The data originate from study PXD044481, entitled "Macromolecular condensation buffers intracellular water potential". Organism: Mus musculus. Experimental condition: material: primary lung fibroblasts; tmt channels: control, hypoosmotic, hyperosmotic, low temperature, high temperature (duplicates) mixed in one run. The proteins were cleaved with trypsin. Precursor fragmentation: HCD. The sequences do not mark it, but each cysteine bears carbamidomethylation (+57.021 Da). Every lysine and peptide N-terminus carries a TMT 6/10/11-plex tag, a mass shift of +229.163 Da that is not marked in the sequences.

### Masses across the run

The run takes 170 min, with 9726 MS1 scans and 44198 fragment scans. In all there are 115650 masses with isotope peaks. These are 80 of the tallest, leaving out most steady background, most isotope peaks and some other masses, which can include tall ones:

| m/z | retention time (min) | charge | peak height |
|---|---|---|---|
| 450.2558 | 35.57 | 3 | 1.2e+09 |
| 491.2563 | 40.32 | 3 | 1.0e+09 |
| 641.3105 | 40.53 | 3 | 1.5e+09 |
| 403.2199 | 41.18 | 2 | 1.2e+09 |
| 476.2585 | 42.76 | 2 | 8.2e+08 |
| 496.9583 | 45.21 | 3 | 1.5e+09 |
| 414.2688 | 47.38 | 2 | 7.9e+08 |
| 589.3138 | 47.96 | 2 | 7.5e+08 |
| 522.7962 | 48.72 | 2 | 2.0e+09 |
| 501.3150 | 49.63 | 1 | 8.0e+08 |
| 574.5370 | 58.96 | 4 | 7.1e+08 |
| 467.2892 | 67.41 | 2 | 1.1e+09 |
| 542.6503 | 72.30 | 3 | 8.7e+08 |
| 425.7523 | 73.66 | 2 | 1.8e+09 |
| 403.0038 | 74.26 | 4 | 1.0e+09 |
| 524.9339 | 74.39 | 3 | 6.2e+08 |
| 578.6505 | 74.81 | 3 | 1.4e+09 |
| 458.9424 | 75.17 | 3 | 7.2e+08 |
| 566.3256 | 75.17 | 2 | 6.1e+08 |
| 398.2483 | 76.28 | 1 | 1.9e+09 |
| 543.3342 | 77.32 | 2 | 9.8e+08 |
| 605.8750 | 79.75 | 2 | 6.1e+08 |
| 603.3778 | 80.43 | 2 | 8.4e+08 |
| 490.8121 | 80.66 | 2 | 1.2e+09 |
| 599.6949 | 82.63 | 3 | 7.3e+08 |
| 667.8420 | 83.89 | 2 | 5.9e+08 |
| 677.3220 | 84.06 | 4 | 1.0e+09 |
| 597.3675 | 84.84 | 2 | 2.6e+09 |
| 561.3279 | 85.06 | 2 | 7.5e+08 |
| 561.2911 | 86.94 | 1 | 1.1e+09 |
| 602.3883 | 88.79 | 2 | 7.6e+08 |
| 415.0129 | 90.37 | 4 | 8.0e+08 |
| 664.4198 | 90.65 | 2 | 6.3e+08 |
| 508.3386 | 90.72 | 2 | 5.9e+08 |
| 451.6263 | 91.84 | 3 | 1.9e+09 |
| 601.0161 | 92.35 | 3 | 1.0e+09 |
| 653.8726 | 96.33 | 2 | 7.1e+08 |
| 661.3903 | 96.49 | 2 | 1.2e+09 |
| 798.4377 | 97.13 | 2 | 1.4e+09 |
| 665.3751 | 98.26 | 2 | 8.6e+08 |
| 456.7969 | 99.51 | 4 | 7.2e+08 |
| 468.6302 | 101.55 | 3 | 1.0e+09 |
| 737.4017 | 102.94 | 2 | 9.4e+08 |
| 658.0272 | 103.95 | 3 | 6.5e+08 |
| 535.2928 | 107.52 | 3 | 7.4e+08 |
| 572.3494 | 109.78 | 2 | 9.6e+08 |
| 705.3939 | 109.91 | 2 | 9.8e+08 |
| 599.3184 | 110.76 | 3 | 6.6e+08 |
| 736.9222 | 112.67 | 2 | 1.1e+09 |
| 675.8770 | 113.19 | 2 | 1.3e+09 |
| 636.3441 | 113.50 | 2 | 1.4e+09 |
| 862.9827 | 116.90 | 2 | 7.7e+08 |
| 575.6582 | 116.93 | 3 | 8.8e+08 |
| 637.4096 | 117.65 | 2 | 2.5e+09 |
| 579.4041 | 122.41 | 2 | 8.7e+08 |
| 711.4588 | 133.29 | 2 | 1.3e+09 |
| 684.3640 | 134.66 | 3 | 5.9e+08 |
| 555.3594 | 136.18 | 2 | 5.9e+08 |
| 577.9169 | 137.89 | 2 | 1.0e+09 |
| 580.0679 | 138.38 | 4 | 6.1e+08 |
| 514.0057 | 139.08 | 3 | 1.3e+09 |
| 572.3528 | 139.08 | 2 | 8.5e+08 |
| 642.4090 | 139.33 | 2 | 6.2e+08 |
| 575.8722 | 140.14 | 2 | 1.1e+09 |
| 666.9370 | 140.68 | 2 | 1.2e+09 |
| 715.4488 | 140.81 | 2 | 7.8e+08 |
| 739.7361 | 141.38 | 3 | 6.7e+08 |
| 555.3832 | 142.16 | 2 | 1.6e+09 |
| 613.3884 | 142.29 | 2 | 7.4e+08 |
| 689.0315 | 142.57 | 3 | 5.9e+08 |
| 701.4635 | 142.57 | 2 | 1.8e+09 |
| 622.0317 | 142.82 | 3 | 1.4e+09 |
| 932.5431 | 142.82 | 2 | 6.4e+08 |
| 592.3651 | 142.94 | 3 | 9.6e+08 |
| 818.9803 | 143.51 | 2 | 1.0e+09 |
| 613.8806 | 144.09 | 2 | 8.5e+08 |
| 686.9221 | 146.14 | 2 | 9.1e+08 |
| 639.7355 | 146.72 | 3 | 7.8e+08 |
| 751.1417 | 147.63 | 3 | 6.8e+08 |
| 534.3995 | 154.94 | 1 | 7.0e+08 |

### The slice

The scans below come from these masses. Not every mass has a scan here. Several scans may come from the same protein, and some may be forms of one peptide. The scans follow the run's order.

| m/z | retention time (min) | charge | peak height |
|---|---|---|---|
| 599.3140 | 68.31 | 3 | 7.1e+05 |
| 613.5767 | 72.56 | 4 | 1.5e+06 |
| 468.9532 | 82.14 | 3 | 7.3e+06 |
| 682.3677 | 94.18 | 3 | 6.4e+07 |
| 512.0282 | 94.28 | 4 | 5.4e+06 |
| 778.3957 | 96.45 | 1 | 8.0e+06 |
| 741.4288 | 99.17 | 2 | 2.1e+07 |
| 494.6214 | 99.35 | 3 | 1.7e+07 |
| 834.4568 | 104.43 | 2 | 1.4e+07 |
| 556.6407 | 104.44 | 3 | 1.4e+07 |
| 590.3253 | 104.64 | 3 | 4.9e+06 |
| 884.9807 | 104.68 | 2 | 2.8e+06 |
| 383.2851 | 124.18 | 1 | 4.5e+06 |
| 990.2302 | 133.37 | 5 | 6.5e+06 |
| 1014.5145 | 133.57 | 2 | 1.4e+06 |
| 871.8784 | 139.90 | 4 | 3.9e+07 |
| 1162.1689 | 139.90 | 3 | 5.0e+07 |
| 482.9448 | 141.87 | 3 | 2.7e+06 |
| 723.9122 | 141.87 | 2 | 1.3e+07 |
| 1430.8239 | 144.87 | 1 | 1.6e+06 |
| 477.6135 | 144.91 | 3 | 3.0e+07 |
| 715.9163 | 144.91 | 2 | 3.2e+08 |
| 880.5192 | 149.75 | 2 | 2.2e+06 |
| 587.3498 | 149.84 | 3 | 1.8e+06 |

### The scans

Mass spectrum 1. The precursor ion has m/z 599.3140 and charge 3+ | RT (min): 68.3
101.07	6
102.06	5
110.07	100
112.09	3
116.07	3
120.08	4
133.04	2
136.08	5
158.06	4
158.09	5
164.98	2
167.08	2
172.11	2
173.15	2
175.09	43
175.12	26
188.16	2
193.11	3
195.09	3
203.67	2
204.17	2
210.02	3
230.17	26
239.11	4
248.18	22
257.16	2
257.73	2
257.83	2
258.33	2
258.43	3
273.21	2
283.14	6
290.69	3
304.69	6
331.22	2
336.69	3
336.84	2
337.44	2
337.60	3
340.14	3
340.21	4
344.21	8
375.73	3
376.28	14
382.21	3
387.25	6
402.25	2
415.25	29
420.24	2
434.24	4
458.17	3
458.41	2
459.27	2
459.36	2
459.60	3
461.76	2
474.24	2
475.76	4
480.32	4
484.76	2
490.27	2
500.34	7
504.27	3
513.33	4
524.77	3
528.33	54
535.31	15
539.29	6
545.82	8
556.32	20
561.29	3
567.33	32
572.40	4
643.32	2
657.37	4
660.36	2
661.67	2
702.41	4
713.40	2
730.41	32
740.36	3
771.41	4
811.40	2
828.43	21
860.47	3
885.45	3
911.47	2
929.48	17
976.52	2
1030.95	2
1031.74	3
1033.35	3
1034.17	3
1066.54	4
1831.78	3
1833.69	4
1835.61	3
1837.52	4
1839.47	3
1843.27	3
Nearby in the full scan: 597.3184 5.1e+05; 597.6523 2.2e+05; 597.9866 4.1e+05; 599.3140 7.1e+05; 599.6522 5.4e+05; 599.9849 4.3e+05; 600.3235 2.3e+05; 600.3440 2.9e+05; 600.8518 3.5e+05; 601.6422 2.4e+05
Rank 1: NALW(ox)HTGNTPGQVR
Match confidence: 90%
From: Thrombospondin-1 (Thbs1, P35441)
Peak identities: y1 (175.12); y4 (459.27); y5 (556.32); y6 (657.37); y7 (771.41); y8 (828.43); y9 (929.48); y10 (1066.54); b1 (344.21); b2 (415.25); b3 (528.33); b4 (730.41); b5(2+) (434.24); b6(2+) (484.76); y1-17 (158.09); y2-17 (257.16); y5-17 (539.29); y8-17 (811.40); y9-18 (911.47); y10-18(2+) (524.77); b6-18(2+) (475.76); b7-18(2+) (504.27); b8-18(2+) (561.29); a2 (387.25); a3 (500.34); a4 (702.41); internal HT (239.11); internal PGQ (283.14); internal W(ox)H (340.14); internal PGQV (382.21); Imm-Q (101.07); Imm-H (110.07); Imm-R-17 (112.09); tag ion (230.17)

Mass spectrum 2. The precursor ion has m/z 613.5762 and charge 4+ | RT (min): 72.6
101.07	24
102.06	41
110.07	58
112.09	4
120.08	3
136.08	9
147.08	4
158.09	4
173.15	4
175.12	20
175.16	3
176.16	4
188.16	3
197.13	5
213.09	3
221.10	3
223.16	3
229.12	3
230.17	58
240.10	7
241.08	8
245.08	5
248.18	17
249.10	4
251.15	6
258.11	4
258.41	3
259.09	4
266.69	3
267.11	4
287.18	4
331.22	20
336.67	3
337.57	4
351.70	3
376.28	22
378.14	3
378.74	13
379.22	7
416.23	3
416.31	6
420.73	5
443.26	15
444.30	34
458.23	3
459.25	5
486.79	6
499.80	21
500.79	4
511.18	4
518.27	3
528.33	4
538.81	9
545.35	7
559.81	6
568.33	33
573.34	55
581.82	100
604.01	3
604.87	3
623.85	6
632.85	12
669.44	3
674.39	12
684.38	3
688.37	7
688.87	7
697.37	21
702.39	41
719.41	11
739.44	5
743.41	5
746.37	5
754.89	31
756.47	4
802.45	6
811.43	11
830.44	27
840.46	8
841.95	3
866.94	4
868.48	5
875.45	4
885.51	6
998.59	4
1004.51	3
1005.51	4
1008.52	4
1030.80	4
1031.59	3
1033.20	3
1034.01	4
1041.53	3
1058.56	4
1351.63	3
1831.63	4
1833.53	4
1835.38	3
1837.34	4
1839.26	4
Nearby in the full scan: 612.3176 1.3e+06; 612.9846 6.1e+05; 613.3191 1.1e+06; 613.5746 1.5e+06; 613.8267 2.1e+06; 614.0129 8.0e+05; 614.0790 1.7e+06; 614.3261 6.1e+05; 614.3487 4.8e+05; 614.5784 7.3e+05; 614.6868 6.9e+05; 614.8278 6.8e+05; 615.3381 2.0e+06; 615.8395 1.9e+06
Rank 1: TIEEQLDEEHLESHRK
Match confidence: 99%
From: PALM2-AKAP2 fusion protein (Pakap, O54931)
Peak identities: y1 (376.28); y2(2+) (266.69); y3 (669.44); y4 (756.47); y4(2+) (378.74); y5 (885.51); y5(2+) (443.26); y6 (998.59); y6(2+) (499.80); y7(2+) (568.33); y7(3+) (379.22); y8(2+) (632.85); y9(2+) (697.37); y10(2+) (754.89); y11(2+) (811.43); b1 (331.22); b2 (444.30); b3 (573.34); b4 (702.39); b5 (830.44); b7 (1058.56); y4-17 (739.44); y5-17 (868.48); y7-17(2+) (559.81); y8-18(2+) (623.85); y9-18(2+) (688.37); y10-17(2+) (746.37); y12-17(2+) (866.94); b4-18 (684.38); b7-17 (1041.53); a2 (416.31); a3 (545.35); a4 (674.39); a5 (802.45); internal HL-28 (223.16); internal LD (229.12); internal EQ-18 (240.10); internal EE-18 (241.08); internal DE (245.08); internal EH-18 (249.10); internal HL (251.15); internal EQ (258.11); internal EE (259.09); internal EH (267.11); internal DEEH (511.18); Imm-Q (101.07); Imm-E (102.06); Imm-H (110.07); Imm-R-17 (112.09); tag ion (230.17); y9-18(2+)+i (688.87)

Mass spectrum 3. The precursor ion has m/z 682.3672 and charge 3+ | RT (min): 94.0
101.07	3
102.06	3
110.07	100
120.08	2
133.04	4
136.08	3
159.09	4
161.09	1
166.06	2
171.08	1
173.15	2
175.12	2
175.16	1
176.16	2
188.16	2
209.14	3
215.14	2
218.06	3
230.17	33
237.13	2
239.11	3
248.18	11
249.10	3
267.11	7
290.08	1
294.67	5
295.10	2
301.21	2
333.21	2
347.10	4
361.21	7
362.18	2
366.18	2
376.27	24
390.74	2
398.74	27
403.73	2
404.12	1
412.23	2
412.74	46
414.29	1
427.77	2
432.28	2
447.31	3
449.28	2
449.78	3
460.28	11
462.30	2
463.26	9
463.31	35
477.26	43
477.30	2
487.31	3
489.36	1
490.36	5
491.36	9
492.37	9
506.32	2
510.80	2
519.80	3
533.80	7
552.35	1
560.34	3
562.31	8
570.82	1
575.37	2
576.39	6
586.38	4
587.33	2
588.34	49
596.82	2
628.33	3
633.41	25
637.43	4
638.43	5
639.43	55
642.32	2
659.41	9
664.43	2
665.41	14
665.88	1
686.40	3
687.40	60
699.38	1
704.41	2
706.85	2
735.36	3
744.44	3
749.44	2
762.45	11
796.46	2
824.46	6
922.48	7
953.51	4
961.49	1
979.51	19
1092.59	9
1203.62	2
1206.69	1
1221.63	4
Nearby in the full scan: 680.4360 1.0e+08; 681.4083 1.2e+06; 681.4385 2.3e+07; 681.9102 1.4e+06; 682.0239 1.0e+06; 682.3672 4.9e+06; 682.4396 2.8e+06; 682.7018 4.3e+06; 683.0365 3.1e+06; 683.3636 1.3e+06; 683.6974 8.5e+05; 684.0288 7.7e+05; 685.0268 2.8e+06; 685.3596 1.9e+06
Rank 1: MVQVHELGCEGISK
Match confidence: 99%
From: Protein transport protein Sec23A (Sec23a, Q01405)
Peak identities: y1 (376.27); y2 (463.31); y3 (576.39); y4 (633.41); y5 (762.45); y6 (922.48); y7 (979.51); y8 (1092.59); y9 (1221.63); b1 (361.21); b2 (460.28); b3 (588.34); b4 (687.40); b5 (824.46); b5(2+) (412.74); b6 (953.51); b6(2+) (477.26); b7(2+) (533.80); b8(2+) (562.31); b9(2+) (642.32); b10(2+) (706.85); b11(2+) (735.36); y5-18 (744.44); y7-18 (961.49); y9-18 (1203.62); b5-18(2+) (403.73); a1 (333.21); a2 (432.28); a3 (560.34); a4 (659.41); a5 (796.46); internal VH-28 (209.14); internal GC (218.06); internal VH (237.13); internal HE-28 (239.11); internal HE-18 (249.10); internal HE (267.11); internal CE (290.08); internal GCE (347.10); internal VHE (366.18); internal GCEG (404.12); Imm-Q (101.07); Imm-E (102.06); Imm-H (110.07); Imm-C(cam) (133.04); tag ion (230.17)

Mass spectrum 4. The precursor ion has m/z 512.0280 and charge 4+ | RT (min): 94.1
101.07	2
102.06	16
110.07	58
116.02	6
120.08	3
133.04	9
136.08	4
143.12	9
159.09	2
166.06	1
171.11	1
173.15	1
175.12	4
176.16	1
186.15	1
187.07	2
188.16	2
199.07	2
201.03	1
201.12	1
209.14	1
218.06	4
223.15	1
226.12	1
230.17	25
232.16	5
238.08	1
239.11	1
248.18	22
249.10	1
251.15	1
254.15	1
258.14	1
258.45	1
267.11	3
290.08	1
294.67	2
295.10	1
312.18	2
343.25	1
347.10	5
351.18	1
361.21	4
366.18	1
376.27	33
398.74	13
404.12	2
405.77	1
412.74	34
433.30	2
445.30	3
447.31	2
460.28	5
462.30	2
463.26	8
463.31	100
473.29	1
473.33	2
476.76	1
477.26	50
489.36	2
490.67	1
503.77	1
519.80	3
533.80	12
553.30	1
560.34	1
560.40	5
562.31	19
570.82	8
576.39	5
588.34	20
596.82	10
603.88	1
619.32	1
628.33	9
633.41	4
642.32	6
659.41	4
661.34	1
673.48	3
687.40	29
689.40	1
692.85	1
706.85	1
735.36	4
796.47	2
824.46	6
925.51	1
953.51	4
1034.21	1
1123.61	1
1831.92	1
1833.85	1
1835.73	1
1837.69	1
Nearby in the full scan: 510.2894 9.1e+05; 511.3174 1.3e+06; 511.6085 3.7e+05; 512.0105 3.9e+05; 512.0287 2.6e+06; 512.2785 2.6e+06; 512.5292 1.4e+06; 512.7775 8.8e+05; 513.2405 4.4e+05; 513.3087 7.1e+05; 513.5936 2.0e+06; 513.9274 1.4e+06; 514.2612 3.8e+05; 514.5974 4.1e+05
The same neutral mass as scan 3, in a different charge state and at about the same time. Shared peaks include scan 3's b8(2+), b9(2+), b10(2+), b11(2+), y1, y2, y3 and y4.
Rank 1: MVQVHELGCEGISK
Match confidence: 99%
From: Protein transport protein Sec23A (Sec23a, Q01405)
Peak identities: y1 (376.27); y2 (463.31); y2(2+) (232.16); y3 (576.39); y4 (633.41); b1 (361.21); b2 (460.28); b3 (588.34); b4 (687.40); b5 (824.46); b5(2+) (412.74); b6 (953.51); b6(2+) (477.26); b7(2+) (533.80); b8 (1123.61); b8(2+) (562.31); b9(2+) (642.32); b10(2+) (706.85); b11(2+) (735.36); y2-18 (445.30); y2-18(2+) (223.15); b8-18(2+) (553.30); a3 (560.34); a4 (659.41); a5 (796.47); a6 (925.51); internal LG-28 (143.12); internal LG (171.11); internal EG (187.07); internal IS (201.12); internal GC (218.06); internal HE-28 (239.11); internal HE-18 (249.10); internal GIS (258.14); internal HE (267.11); internal CE (290.08); internal GCE (347.10); internal VHE (366.18); internal GCEG (404.12); Imm-Q (101.07); Imm-E (102.06); Imm-H (110.07); Imm-C(cam) (133.04); tag ion (230.17)

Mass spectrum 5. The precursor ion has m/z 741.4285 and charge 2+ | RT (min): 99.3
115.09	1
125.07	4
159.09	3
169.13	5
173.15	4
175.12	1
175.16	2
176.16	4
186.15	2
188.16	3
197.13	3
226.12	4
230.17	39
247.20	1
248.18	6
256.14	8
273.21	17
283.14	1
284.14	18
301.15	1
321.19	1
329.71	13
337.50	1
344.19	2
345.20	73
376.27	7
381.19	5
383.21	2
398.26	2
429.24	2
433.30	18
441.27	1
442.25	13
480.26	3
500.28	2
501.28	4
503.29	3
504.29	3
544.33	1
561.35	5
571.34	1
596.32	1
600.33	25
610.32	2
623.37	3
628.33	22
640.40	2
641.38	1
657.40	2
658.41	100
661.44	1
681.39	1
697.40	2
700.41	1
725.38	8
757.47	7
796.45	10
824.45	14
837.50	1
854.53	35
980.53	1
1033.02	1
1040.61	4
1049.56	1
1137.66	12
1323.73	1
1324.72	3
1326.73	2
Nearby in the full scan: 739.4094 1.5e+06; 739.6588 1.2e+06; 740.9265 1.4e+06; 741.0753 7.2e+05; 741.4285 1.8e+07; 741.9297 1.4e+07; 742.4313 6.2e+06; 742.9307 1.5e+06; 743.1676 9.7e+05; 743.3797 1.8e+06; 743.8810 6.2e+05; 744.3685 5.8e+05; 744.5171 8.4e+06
Rank 1: DPWPVPQGK
Match confidence: 99%
From: Protein transport protein Sec23A (Sec23a, Q01405)
Peak identities: y1 (376.27); y2 (433.30); y3 (561.35); y4 (658.41); y4(2+) (329.71); y5 (757.47); y6 (854.53); y7 (1040.61); y8 (1137.66); b1 (345.20); b2 (442.25); b3 (628.33); b4 (725.38); b5 (824.45); b7 (1049.56); y3-17 (544.33); y4-18 (640.40); y4-17 (641.38); y4-17(2+) (321.19); y6-17 (837.50); b3-18 (610.32); a3 (600.33); a5 (796.45); internal PV-28 (169.13); internal PV (197.13); internal PQ (226.12); internal PW-28 (256.14); internal PQG (283.14); internal PW (284.14); internal PWP (381.19); internal WPV (383.21); internal PWPV (480.26); Imm-W (159.09); tag ion (230.17)

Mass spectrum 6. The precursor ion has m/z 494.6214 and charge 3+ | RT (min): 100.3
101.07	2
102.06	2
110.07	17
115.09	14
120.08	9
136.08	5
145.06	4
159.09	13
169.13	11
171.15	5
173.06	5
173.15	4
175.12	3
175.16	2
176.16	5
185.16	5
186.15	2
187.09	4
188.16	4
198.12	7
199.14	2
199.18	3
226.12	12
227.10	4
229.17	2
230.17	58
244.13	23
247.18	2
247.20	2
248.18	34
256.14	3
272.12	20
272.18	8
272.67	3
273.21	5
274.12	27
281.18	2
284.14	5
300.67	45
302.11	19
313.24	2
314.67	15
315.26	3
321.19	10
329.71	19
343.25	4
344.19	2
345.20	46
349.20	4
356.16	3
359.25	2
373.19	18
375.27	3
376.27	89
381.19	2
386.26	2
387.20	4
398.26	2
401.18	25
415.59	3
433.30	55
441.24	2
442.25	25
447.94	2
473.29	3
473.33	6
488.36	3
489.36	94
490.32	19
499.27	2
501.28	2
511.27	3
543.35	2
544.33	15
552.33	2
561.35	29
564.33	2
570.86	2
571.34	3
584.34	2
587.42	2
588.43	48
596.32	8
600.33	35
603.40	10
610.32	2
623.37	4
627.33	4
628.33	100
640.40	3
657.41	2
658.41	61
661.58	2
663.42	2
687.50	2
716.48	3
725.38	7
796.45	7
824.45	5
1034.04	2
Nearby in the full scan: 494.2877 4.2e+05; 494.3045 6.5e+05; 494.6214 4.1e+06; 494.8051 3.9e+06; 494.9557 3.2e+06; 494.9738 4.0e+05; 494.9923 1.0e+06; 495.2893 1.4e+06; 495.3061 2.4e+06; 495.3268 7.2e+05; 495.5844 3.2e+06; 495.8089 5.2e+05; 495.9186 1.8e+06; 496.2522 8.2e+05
Same neutral mass as scan 5, in a different charge state. Shared peaks include scan 5's b3, b4, b5, y1, y2, y3, y4 and y4(2+).
Rank 1: DPWPVPQGK
Match confidence: 99%
From: Protein transport protein Sec23A (Sec23a, Q01405)
Peak identities: y1 (376.27); y2 (433.30); y3 (561.35); y3(2+) (281.18); y4 (658.41); y4(2+) (329.71); b1 (345.20); b2 (442.25); b3 (628.33); b4 (725.38); b5 (824.45); y1-17 (359.25); y3-18 (543.35); y3-17 (544.33); y3-17(2+) (272.67); y4-18 (640.40); y4-17(2+) (321.19); b3-18 (610.32); a3 (600.33); a5 (796.45); internal PQ-28 (198.12); internal PQ (226.12); internal PW-28 (256.14); internal PW (284.14); internal PWP (381.19); Imm-Q (101.07); Imm-W (159.09); tag ion (230.17)

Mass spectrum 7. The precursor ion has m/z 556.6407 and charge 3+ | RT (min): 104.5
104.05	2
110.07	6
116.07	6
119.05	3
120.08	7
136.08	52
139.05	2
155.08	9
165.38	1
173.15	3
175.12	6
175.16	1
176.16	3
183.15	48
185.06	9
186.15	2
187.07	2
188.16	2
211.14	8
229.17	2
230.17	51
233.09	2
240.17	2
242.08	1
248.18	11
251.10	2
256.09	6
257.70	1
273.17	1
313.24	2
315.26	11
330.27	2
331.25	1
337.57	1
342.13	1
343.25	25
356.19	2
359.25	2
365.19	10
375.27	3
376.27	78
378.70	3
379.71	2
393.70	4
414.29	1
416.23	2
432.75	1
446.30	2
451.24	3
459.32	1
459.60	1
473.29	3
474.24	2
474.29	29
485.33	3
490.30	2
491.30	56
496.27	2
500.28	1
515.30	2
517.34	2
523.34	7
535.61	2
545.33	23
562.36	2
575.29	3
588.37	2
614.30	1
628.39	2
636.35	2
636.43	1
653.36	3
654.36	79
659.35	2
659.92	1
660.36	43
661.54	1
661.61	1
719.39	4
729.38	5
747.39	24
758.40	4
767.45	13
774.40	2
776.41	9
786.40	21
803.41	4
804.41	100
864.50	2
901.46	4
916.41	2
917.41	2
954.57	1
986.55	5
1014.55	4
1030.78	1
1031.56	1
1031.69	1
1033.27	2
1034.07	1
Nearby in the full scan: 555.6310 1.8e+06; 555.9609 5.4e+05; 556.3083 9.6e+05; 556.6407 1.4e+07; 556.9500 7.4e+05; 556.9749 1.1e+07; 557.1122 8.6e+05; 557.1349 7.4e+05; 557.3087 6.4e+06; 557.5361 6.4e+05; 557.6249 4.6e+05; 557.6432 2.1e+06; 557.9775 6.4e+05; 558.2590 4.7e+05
Rank 1: IMADSGPIYDK
Match confidence: 99%
From: Thrombospondin-1 (Thbs1, P35441)
Peak identities: y1 (376.27); y2 (491.30); y3 (654.36); y4 (767.45); y5 (864.50); y5(2+) (432.75); b1 (343.25); b2 (474.29); b3 (545.33); b4 (660.36); b5 (747.39); b6 (804.41); b7 (901.46); b8 (1014.55); y1-17 (359.25); y2-18 (473.29); y3-18 (636.35); b5-18 (729.38); b6-18 (786.40); a1 (315.26); a2 (446.30); a3 (517.34); a5 (719.39); a6 (776.41); a8 (986.55); internal GP (155.08); internal PI-28 (183.15); internal AD (187.07); internal PI (211.14); Imm-M (104.05); Imm-Y (136.08); tag ion (230.17)

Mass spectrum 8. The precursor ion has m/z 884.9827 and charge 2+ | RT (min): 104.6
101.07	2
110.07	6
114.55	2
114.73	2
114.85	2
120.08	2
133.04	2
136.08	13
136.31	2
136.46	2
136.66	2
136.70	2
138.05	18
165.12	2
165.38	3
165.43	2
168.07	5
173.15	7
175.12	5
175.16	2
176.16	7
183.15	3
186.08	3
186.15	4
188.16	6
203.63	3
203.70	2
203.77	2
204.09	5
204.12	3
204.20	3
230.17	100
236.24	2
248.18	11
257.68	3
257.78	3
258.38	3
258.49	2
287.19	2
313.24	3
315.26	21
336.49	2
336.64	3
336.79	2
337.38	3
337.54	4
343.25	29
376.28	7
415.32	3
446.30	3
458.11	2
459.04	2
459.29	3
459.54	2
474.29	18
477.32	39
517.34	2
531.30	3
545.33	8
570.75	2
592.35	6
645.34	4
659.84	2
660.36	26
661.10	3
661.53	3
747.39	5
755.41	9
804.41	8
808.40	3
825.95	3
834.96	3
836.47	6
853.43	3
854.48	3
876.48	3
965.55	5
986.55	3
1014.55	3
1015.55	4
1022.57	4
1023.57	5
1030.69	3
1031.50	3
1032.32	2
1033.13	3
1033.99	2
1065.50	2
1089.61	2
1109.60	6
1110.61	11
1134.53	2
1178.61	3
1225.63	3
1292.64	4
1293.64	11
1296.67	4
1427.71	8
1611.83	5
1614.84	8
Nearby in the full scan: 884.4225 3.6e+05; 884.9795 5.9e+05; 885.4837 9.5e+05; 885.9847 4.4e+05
Against scan 7, this peptide measures about 101.05 Da heavier. The peaks in common include that scan's b1, b2, b3, b4, b5, b6 and b8. Moved by the same mass: that scan's y1 to 477.32 (y2 here), y2 to 592.35 (y3 here), y3 to 755.41 (y4 here), y5 to 965.55 (y6 here).
Rank 1: IMADSGPIYDKT
Match confidence: 99%
From: Thrombospondin-1 (Thbs1, P35441)
Peak identities: y2 (477.32); y3 (592.35); y4 (755.41); y6 (965.55); y7 (1022.57); y8 (1109.60); b1 (343.25); b2 (474.29); b3 (545.33); b4 (660.36); b5 (747.39); b6 (804.41); b8 (1014.55); b10 (1292.64); a1 (315.26); a2 (446.30); a3 (517.34); a8 (986.55); Imm-Y (136.08); tag ion (230.17); y7+i (1023.57)

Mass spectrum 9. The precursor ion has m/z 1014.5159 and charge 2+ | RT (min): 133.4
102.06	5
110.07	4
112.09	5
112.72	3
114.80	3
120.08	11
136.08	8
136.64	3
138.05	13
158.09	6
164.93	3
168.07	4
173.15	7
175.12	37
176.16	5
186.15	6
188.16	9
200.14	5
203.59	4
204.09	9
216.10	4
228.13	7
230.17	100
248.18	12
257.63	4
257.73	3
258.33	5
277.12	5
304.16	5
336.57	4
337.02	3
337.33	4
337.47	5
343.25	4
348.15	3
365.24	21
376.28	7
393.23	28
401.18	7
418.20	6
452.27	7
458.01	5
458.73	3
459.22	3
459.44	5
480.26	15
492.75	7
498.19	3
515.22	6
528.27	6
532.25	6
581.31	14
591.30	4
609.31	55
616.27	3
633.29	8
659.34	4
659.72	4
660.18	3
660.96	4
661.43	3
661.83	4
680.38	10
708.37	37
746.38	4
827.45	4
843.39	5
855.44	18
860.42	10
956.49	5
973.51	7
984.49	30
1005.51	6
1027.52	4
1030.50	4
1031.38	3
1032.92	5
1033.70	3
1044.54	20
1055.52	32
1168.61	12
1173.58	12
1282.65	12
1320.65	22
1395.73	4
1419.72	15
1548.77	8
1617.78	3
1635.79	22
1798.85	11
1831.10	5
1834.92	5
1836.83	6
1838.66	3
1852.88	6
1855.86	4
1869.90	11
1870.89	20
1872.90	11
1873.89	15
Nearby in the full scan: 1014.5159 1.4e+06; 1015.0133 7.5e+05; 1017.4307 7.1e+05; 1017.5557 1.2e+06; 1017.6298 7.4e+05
Rank 1: YSEVFEAINITNNER
Match confidence: 99%
From: Casein kinase II subunit alpha' (Csnk2a2, O54833)
Peak identities: y1 (175.12); y2 (304.16); y3 (418.20); y4 (532.25); y5 (633.29); y6 (746.38); y7 (860.42); y8 (973.51); y9 (1044.54); y10 (1173.58); y11 (1320.65); y12 (1419.72); y13 (1548.77); y14 (1635.79); b1 (393.23); b2 (480.26); b3 (609.31); b4 (708.37); b5 (855.44); b6 (984.49); b7 (1055.52); b8 (1168.61); b9 (1282.65); b10 (1395.73); y1-17 (158.09); y3-17 (401.18); y4-17 (515.22); y5-17 (616.27); y7-17 (843.39); y9-17 (1027.52); y14-18 (1617.78); b3-18 (591.30); a1 (365.24); a2 (452.27); a3 (581.31); a4 (680.38); a5 (827.45); a6 (956.49); p-18(2+) (1005.51); internal IN-28 (200.14); internal TN (216.10); internal IN (228.13); internal FE (277.12); internal FEA (348.15); Imm-E (102.06); Imm-R-17 (112.09); Imm-F (120.08); Imm-Y (136.08); tag ion (230.17)

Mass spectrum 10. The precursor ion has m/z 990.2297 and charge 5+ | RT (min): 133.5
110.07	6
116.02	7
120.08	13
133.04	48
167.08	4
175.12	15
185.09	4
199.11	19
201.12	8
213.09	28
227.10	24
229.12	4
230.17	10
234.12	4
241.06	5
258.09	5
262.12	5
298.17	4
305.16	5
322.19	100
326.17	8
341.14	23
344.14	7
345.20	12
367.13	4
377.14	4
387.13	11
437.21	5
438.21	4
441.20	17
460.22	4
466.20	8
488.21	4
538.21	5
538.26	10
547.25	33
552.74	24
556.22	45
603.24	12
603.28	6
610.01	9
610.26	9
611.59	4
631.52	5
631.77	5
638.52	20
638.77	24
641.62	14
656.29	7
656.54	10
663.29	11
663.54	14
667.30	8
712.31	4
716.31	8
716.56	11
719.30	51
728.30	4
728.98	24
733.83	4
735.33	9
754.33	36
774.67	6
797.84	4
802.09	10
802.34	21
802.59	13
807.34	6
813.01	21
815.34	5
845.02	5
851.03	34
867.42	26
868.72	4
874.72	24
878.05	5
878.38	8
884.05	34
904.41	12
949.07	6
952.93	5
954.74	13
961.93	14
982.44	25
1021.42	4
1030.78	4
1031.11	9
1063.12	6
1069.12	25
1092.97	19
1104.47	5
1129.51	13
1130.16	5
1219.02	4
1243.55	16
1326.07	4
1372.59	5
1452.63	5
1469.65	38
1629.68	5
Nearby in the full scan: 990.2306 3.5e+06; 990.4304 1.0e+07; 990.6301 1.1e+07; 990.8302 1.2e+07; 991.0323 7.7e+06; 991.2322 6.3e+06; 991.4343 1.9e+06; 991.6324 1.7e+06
Rank 1: DSDGDGRGDACKDDFDHDNVPDIDDICPENFDISETDFR
Match confidence: 99%
From: Thrombospondin-1 (Thbs1, P35441)
Peak identities: y1 (175.12); y2 (322.19); y3 (437.21); y4 (538.26); y5 (667.30); y6 (754.33); y7 (867.42); y8 (982.44); y9 (1129.51); y10 (1243.55); y11 (1372.59); y12 (1469.65); y12(2+) (735.33); y13 (1629.68); y13(2+) (815.34); b1 (345.20); b3 (547.25); b5 (719.30); b9 (1104.47); b9(2+) (552.74); b13(2+) (904.41); b13(3+) (603.28); b14(2+) (961.93); b14(3+) (641.62); b16(2+) (1092.97); b16(3+) (728.98); b17(3+) (774.67); b18(2+) (1219.02); b18(3+) (813.01); b19(3+) (851.03); b20(3+) (884.05); b22(3+) (954.74); b24(3+) (1030.78); b25(3+) (1069.12); y2-17 (305.16); y12-17 (1452.63); b14-18(2+) (952.93); internal PD-28 (185.09); internal PE-28 (199.11); internal IS (201.12); internal PD (213.09); internal PE (227.10); internal DI (229.12); internal NF-28 (234.12); internal CP (258.09); internal NF (262.12); internal PDI (326.17); internal PEN (341.14); internal DID (344.14); internal HDN (367.13); internal NFD (377.14); internal CPE (387.13); internal PDID (441.20); internal HDNV (466.20); internal PENF (488.21); internal PDIDD (556.22); internal PENFD (603.24); Imm-H (110.07); Imm-F (120.08); Imm-C(cam) (133.04); tag ion (230.17); b24(3+)+i (1031.11)

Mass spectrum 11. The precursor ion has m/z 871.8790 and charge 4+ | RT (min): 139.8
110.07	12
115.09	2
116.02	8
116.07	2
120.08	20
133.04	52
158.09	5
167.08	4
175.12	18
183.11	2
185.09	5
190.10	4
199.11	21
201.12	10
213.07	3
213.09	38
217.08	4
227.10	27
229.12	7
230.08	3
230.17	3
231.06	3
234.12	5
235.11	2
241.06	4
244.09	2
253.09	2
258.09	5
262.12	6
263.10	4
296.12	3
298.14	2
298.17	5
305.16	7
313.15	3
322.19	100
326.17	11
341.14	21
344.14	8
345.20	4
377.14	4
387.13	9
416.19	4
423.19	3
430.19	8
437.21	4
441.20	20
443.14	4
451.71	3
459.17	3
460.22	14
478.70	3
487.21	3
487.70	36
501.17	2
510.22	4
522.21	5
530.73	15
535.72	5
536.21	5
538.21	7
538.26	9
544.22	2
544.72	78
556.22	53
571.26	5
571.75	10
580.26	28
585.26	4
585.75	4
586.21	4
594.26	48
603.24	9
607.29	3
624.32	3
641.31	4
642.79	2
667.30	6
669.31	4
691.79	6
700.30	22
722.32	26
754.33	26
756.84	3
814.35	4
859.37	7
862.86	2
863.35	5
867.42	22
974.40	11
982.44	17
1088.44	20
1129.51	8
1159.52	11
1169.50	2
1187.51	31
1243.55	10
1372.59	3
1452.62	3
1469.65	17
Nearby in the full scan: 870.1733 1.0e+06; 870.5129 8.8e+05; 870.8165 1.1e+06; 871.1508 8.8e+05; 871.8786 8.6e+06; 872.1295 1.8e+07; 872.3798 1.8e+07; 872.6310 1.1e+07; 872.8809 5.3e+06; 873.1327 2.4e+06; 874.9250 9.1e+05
Relative to scan 10, this peptide measures about 1462.63 Da lighter. Recurring here: scan 10's y5, y6, y7, y8, y9, y10, y11 and y12. Moved by the same mass, divided by the ion's charge: that scan's b18(2+) to 487.70 (b6(2+) here).
Rank 1: DDFDHDNVPDIDDICPENFDISETDFR
Match confidence: 99%
From: Thrombospondin-1 (Thbs1, P35441)
Peak identities: y1 (175.12); y2 (322.19); y3 (437.21); y4 (538.26); y5 (667.30); y6 (754.33); y7 (867.42); y8 (982.44); y9 (1129.51); y10 (1243.55); y11 (1372.59); y12 (1469.65); b1 (345.20); b2 (460.22); b3 (607.29); b4 (722.32); b5 (859.37); b5(2+) (430.19); b6 (974.40); b6(2+) (487.70); b7 (1088.44); b7(2+) (544.72); b8 (1187.51); b8(2+) (594.26); b9(2+) (642.79); b10(2+) (700.30); b11(2+) (756.84); b12(2+) (814.35); y1-17 (158.09); y2-17 (305.16); y12-17 (1452.62); b6-18(2+) (478.70); b7-18(2+) (535.72); b7-17(2+) (536.21); b8-18 (1169.50); b8-18(2+) (585.26); b8-17(2+) (585.75); b10-17(2+) (691.79); b13-18(2+) (862.86); b13-17(2+) (863.35); a8 (1159.52); internal IS-18 (183.11); internal PD-28 (185.09); internal PE-28 (199.11); internal IS (201.12); internal PD (213.09); internal SE (217.08); internal PE (227.10); internal DI (229.12); internal DN (230.08); internal DD (231.06); internal NF-28 (234.12); internal DF-28 (235.11); internal EN (244.09); internal DH (253.09); internal CP (258.09); internal NF (262.12); internal DF (263.10); internal PDI (326.17); internal PEN (341.14); internal DID (344.14); internal NFD (377.14); internal CPE (387.13); internal PDID (441.20); internal DIDD (459.17); internal CPEN (501.17); internal PDIDD (556.22); internal PENFD (603.24); internal PDIDDI (669.31); Imm-H (110.07); Imm-F (120.08); Imm-C(cam) (133.04); tag ion (230.17)

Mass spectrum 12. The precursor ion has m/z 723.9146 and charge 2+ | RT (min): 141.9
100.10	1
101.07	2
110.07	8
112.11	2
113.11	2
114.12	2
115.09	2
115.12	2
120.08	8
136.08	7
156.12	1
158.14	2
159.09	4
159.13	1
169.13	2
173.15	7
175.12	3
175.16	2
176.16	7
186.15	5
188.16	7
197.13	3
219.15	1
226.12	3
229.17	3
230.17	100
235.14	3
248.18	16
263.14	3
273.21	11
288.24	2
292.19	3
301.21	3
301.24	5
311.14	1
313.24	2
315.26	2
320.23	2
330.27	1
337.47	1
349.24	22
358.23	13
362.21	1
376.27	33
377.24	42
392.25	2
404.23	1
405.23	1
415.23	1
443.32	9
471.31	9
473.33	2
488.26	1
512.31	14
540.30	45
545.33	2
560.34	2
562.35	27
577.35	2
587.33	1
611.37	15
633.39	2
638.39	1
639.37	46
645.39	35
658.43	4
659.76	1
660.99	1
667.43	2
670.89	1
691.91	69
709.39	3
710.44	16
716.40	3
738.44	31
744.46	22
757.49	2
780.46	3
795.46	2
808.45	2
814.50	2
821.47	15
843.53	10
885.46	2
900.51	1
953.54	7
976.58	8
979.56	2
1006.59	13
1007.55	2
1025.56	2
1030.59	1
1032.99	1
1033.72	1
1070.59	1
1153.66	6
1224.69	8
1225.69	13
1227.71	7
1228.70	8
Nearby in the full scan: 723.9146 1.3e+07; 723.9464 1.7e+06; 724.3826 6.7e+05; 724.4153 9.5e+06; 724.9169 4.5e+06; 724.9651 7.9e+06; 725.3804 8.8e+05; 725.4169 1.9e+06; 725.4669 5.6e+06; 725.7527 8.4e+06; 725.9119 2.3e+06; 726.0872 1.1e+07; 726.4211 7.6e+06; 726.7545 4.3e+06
Rank 1: FYVVM(ox)WK
Match confidence: 99%
From: Thrombospondin-1 (Thbs1, P35441) (or a close relative)
Peak identities: y1 (376.27); y2 (562.35); y3 (709.39); y4 (808.45); y6 (1070.59); b1 (377.24); b2 (540.30); b3 (639.37); b4 (738.44); b5 (885.46); y2-17 (545.33); y3-64 (645.39); y4-64 (744.46); y5-64 (843.53); y6-64 (1006.59); b5-64 (821.47); b6-64 (1007.55); a1 (349.24); a2 (512.31); a3 (611.37); a4 (710.44); p-64(2+) (691.91); internal YVV (362.21); Imm-F (120.08); Imm-Y (136.08); Imm-W (159.09); tag ion (230.17)

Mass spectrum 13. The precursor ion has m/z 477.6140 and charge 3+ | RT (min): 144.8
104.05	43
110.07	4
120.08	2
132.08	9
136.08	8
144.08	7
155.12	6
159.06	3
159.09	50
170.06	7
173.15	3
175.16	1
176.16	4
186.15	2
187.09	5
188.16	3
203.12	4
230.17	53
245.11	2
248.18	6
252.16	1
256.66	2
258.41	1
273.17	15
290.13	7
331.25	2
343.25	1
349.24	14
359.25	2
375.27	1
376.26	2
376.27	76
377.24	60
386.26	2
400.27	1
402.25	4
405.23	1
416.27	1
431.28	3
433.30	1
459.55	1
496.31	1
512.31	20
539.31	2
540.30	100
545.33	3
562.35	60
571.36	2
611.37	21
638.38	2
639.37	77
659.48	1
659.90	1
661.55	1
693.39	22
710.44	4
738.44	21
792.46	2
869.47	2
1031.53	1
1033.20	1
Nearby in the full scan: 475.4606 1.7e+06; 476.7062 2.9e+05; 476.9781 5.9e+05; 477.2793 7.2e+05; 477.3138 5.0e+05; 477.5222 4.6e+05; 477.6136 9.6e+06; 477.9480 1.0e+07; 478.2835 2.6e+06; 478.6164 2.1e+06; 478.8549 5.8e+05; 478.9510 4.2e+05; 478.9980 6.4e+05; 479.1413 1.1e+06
Compared with scan 12, the neutral mass is about 15.99 Da lighter. Shared peaks include that scan's b1, b2, b3, b4, y1 and y2. Shifted by that mass: that scan's b5 to 869.47, y3 to 693.39, y4 to 792.46.
Rank 1: FYVVMWK
Match confidence: 99%
From: Thrombospondin-1 (Thbs1, P35441) (or a close relative)
Peak identities: y1 (376.27); y2 (562.35); y3 (693.39); y4 (792.46); b1 (377.24); b2 (540.30); b3 (639.37); b4 (738.44); b5 (869.47); y1-17 (359.25); y2-17 (545.33); y2-17(2+) (273.17); a1 (349.24); a2 (512.31); a3 (611.37); a4 (710.44); Imm-M (104.05); Imm-F (120.08); Imm-Y (136.08); Imm-W (159.09); tag ion (230.17)

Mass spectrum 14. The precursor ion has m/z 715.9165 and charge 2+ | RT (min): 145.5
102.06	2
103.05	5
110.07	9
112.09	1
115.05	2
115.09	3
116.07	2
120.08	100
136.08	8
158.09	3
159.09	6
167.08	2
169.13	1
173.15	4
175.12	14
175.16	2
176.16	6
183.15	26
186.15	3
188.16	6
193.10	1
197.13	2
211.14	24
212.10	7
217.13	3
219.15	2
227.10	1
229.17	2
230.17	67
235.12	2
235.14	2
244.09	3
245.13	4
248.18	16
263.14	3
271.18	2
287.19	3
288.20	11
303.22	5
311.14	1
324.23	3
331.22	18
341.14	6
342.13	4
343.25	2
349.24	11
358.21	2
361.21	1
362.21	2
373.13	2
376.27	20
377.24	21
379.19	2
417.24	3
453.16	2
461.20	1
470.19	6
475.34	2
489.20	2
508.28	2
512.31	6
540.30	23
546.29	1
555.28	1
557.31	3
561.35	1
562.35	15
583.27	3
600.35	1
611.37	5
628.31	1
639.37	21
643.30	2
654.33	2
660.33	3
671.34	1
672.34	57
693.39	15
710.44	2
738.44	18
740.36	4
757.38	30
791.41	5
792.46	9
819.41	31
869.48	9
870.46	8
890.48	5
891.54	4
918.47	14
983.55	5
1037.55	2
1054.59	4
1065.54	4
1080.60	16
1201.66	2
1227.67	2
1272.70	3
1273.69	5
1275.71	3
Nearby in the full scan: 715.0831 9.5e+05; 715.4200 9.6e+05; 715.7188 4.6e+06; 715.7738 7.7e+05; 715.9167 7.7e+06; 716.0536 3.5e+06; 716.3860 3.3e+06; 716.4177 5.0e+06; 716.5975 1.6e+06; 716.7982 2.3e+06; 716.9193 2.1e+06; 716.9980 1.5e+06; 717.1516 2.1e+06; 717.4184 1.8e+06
Same neutral mass as scan 13, at another charge. Shared peaks include that scan's b2, b3, b4, b5, y1, y2, y3 and y4.
Rank 1: FYVVMWK
Match confidence: 99%
From: Thrombospondin-1 (Thbs1, P35441) (or a close relative)
Peak identities: y1 (376.27); y2 (562.35); y3 (693.39); y4 (792.46); y5 (891.54); y6 (1054.59); b1 (377.24); b2 (540.30); b3 (639.37); b4 (738.44); b5 (869.48); b6-18 (1037.55); a1 (349.24); a2 (512.31); a3 (611.37); a4 (710.44); internal YVV (362.21); Imm-F (120.08); Imm-Y (136.08); Imm-W (159.09); tag ion (230.17)
Probable co-eluting peptide: TPEDFVFPLLPNEELR [z=3] - y1 (175.12); y2 (288.20); y3 (417.24); y4 (546.29); b3 (557.31); y5 (660.33); b4 (672.34); y6 (757.38); b5 (819.41); y7 (870.46); b6 (918.47); y8 (983.55); b7 (1065.54); y9 (1080.60); y10 (1227.67)

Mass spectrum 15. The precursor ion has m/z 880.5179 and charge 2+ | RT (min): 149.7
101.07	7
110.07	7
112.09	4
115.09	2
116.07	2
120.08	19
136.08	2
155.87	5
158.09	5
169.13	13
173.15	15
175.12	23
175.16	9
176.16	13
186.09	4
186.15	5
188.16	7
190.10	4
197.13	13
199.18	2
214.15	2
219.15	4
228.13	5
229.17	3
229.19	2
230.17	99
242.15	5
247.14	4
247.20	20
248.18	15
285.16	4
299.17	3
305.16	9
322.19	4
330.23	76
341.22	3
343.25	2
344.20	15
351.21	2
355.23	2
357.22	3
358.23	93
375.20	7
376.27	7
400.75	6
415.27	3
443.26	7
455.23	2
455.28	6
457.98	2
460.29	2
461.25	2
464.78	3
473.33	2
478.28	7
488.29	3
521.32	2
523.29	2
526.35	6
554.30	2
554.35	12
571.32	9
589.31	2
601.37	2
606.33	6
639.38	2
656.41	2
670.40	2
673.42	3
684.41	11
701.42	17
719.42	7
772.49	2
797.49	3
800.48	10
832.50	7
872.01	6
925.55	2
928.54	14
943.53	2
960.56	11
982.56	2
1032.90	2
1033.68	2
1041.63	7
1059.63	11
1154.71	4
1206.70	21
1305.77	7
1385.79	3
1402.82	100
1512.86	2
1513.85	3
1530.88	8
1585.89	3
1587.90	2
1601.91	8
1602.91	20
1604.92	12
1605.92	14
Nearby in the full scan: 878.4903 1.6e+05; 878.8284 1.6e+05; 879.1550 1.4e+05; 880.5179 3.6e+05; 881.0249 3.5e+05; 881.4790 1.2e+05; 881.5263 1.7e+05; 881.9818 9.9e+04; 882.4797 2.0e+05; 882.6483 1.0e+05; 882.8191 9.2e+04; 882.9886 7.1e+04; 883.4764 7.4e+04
Rank 1: QPVFVQLLQGVFR
Match confidence: 90%
From: Inositol 1,4,5-trisphosphate-gated calcium channel ITPR1 (Itpr1, P11881)
Peak identities: y1 (175.12); y2 (322.19); y4 (478.28); y5 (606.33); y6 (719.42); y7 (832.50); y8 (960.56); y9 (1059.63); y10 (1206.70); y11 (1305.77); y12 (1402.82); b1 (358.23); b2 (455.28); b3 (554.35); b4 (701.42); b5 (800.48); b6 (928.54); b7 (1041.63); b8 (1154.71); y1-17 (158.09); y2-17 (305.16); y4-17 (461.25); y5-17 (589.31); y8-17 (943.53); y12-17 (1385.79); a1 (330.23); a3 (526.35); a4 (673.42); a5 (772.49); p-17(2+) (872.01); internal PV-28 (169.13); internal QG (186.09); internal PV (197.13); internal QL-28 (214.15); internal VF-28 (219.15); internal VQ (228.13); internal QL (242.15); internal VF (247.14); internal QGV (285.16); internal LQG (299.17); internal VQL (341.22); internal PVF (344.20); internal QLL (355.23); internal FVQ (375.20); internal PVFV (443.26); internal FVQL (488.29); internal PVFVQ (571.32); internal PVFVQL (684.41); Imm-Q (101.07); Imm-R-17 (112.09); Imm-F (120.08); tag ion (230.17)

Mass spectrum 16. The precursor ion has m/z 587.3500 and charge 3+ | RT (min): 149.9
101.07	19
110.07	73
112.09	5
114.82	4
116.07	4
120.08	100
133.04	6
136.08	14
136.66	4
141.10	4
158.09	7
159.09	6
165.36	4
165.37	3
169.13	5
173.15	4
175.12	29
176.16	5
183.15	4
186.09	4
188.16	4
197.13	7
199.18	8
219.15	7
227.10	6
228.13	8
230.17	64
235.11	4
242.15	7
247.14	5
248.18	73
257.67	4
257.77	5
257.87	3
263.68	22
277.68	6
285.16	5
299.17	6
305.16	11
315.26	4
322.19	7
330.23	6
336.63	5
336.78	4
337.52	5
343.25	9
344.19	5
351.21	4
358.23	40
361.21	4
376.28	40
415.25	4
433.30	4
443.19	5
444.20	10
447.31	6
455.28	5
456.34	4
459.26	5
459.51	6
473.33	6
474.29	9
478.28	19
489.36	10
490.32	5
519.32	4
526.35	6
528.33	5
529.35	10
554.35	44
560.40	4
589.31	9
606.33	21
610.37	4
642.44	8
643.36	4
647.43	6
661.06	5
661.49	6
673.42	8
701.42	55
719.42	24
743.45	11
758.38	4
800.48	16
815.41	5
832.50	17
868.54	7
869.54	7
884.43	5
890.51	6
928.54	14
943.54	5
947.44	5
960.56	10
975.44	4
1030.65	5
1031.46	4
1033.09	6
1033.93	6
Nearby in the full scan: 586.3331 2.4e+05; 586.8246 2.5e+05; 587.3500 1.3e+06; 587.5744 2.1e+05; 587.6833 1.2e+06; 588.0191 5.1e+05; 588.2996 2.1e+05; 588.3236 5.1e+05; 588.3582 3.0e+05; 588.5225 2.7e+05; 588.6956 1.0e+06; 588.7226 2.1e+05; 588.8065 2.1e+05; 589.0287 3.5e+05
Same neutral mass as scan 15, at another charge and at about the same time. Shared peaks include scan 15's b6, y1, y2, y4, y5, y6, y7 and y8.
Rank 1: QPVFVQLLQGVFR
Match confidence: 99%
From: Inositol 1,4,5-trisphosphate-gated calcium channel ITPR1 (Itpr1, P11881)
Peak identities: y1 (175.12); y2 (322.19); y4 (478.28); y5 (606.33); y6 (719.42); y7 (832.50); y8 (960.56); b1 (358.23); b2 (455.28); b3 (554.35); b4 (701.42); b5 (800.48); b6 (928.54); y1-17 (158.09); y2-17 (305.16); y5-17 (589.31); y8-17 (943.54); a1 (330.23); a3 (526.35); a4 (673.42); internal QGV (285.16); internal LQG (299.17); internal PVF (344.19); Imm-Q (101.07); Imm-R-17 (112.09); Imm-F (120.08); tag ion (230.17)

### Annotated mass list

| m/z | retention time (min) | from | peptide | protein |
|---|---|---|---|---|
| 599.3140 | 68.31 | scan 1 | NALW(ox)HTGNTPGQVR | Thbs1 |
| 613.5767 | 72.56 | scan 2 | TIEEQLDEEHLESHRK | Pakap |
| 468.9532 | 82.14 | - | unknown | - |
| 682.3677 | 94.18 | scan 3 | MVQVHELGCEGISK | Sec23a |
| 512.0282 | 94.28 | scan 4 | MVQVHELGCEGISK | Sec23a |
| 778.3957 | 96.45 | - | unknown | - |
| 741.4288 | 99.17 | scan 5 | DPWPVPQGK | Sec23a |
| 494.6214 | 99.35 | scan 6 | DPWPVPQGK | Sec23a |
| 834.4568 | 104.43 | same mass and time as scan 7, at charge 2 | IMADSGPIYDK | Thbs1 |
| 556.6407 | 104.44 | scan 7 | IMADSGPIYDK | Thbs1 |
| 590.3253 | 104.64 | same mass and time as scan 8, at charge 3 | IMADSGPIYDKT | Thbs1 |
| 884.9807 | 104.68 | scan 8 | IMADSGPIYDKT | Thbs1 |
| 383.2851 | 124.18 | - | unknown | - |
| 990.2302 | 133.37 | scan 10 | DSDGDGRGDACKDDFDHDNVPDIDDICPENFDISETDFR | Thbs1 |
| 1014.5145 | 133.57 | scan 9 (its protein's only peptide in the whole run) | YSEVFEAINITNNER | Csnk2a2 (rests on one peptide) |
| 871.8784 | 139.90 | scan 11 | DDFDHDNVPDIDDICPENFDISETDFR | Thbs1 |
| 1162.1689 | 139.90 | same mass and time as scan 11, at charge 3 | DDFDHDNVPDIDDICPENFDISETDFR | Thbs1 |
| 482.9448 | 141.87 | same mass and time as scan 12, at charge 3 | FYVVM(ox)WK | Thbs1 (or a close relative) |
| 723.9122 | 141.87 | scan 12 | FYVVM(ox)WK | Thbs1 (or a close relative) |
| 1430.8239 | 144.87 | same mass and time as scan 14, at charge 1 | FYVVMWK | Thbs1 (or a close relative) |
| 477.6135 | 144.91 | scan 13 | FYVVMWK | Thbs1 (or a close relative) |
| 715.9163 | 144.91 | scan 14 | FYVVMWK | Thbs1 (or a close relative) |
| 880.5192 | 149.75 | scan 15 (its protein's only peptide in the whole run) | QPVFVQLLQGVFR | Itpr1 (rests on one peptide) |
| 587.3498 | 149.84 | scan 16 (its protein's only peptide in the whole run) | QPVFVQLLQGVFR | Itpr1 (rests on one peptide) |

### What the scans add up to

- Scans 1, 7, 8, 10, 11, 12, 13 and 14: 6 peptides of Thrombospondin-1 (Thbs1, P35441). These scans cover residues 920-958, 1035-1041, 1078-1091 and 1131-1142 of its 1170 residues. 1 of the peptides could also come from a close relative.
- Scans 3, 4, 5 and 6: 2 peptides of Protein transport protein Sec23A (Sec23a, Q01405). These scans cover residues 172-185 and 250-258 of its 765 residues.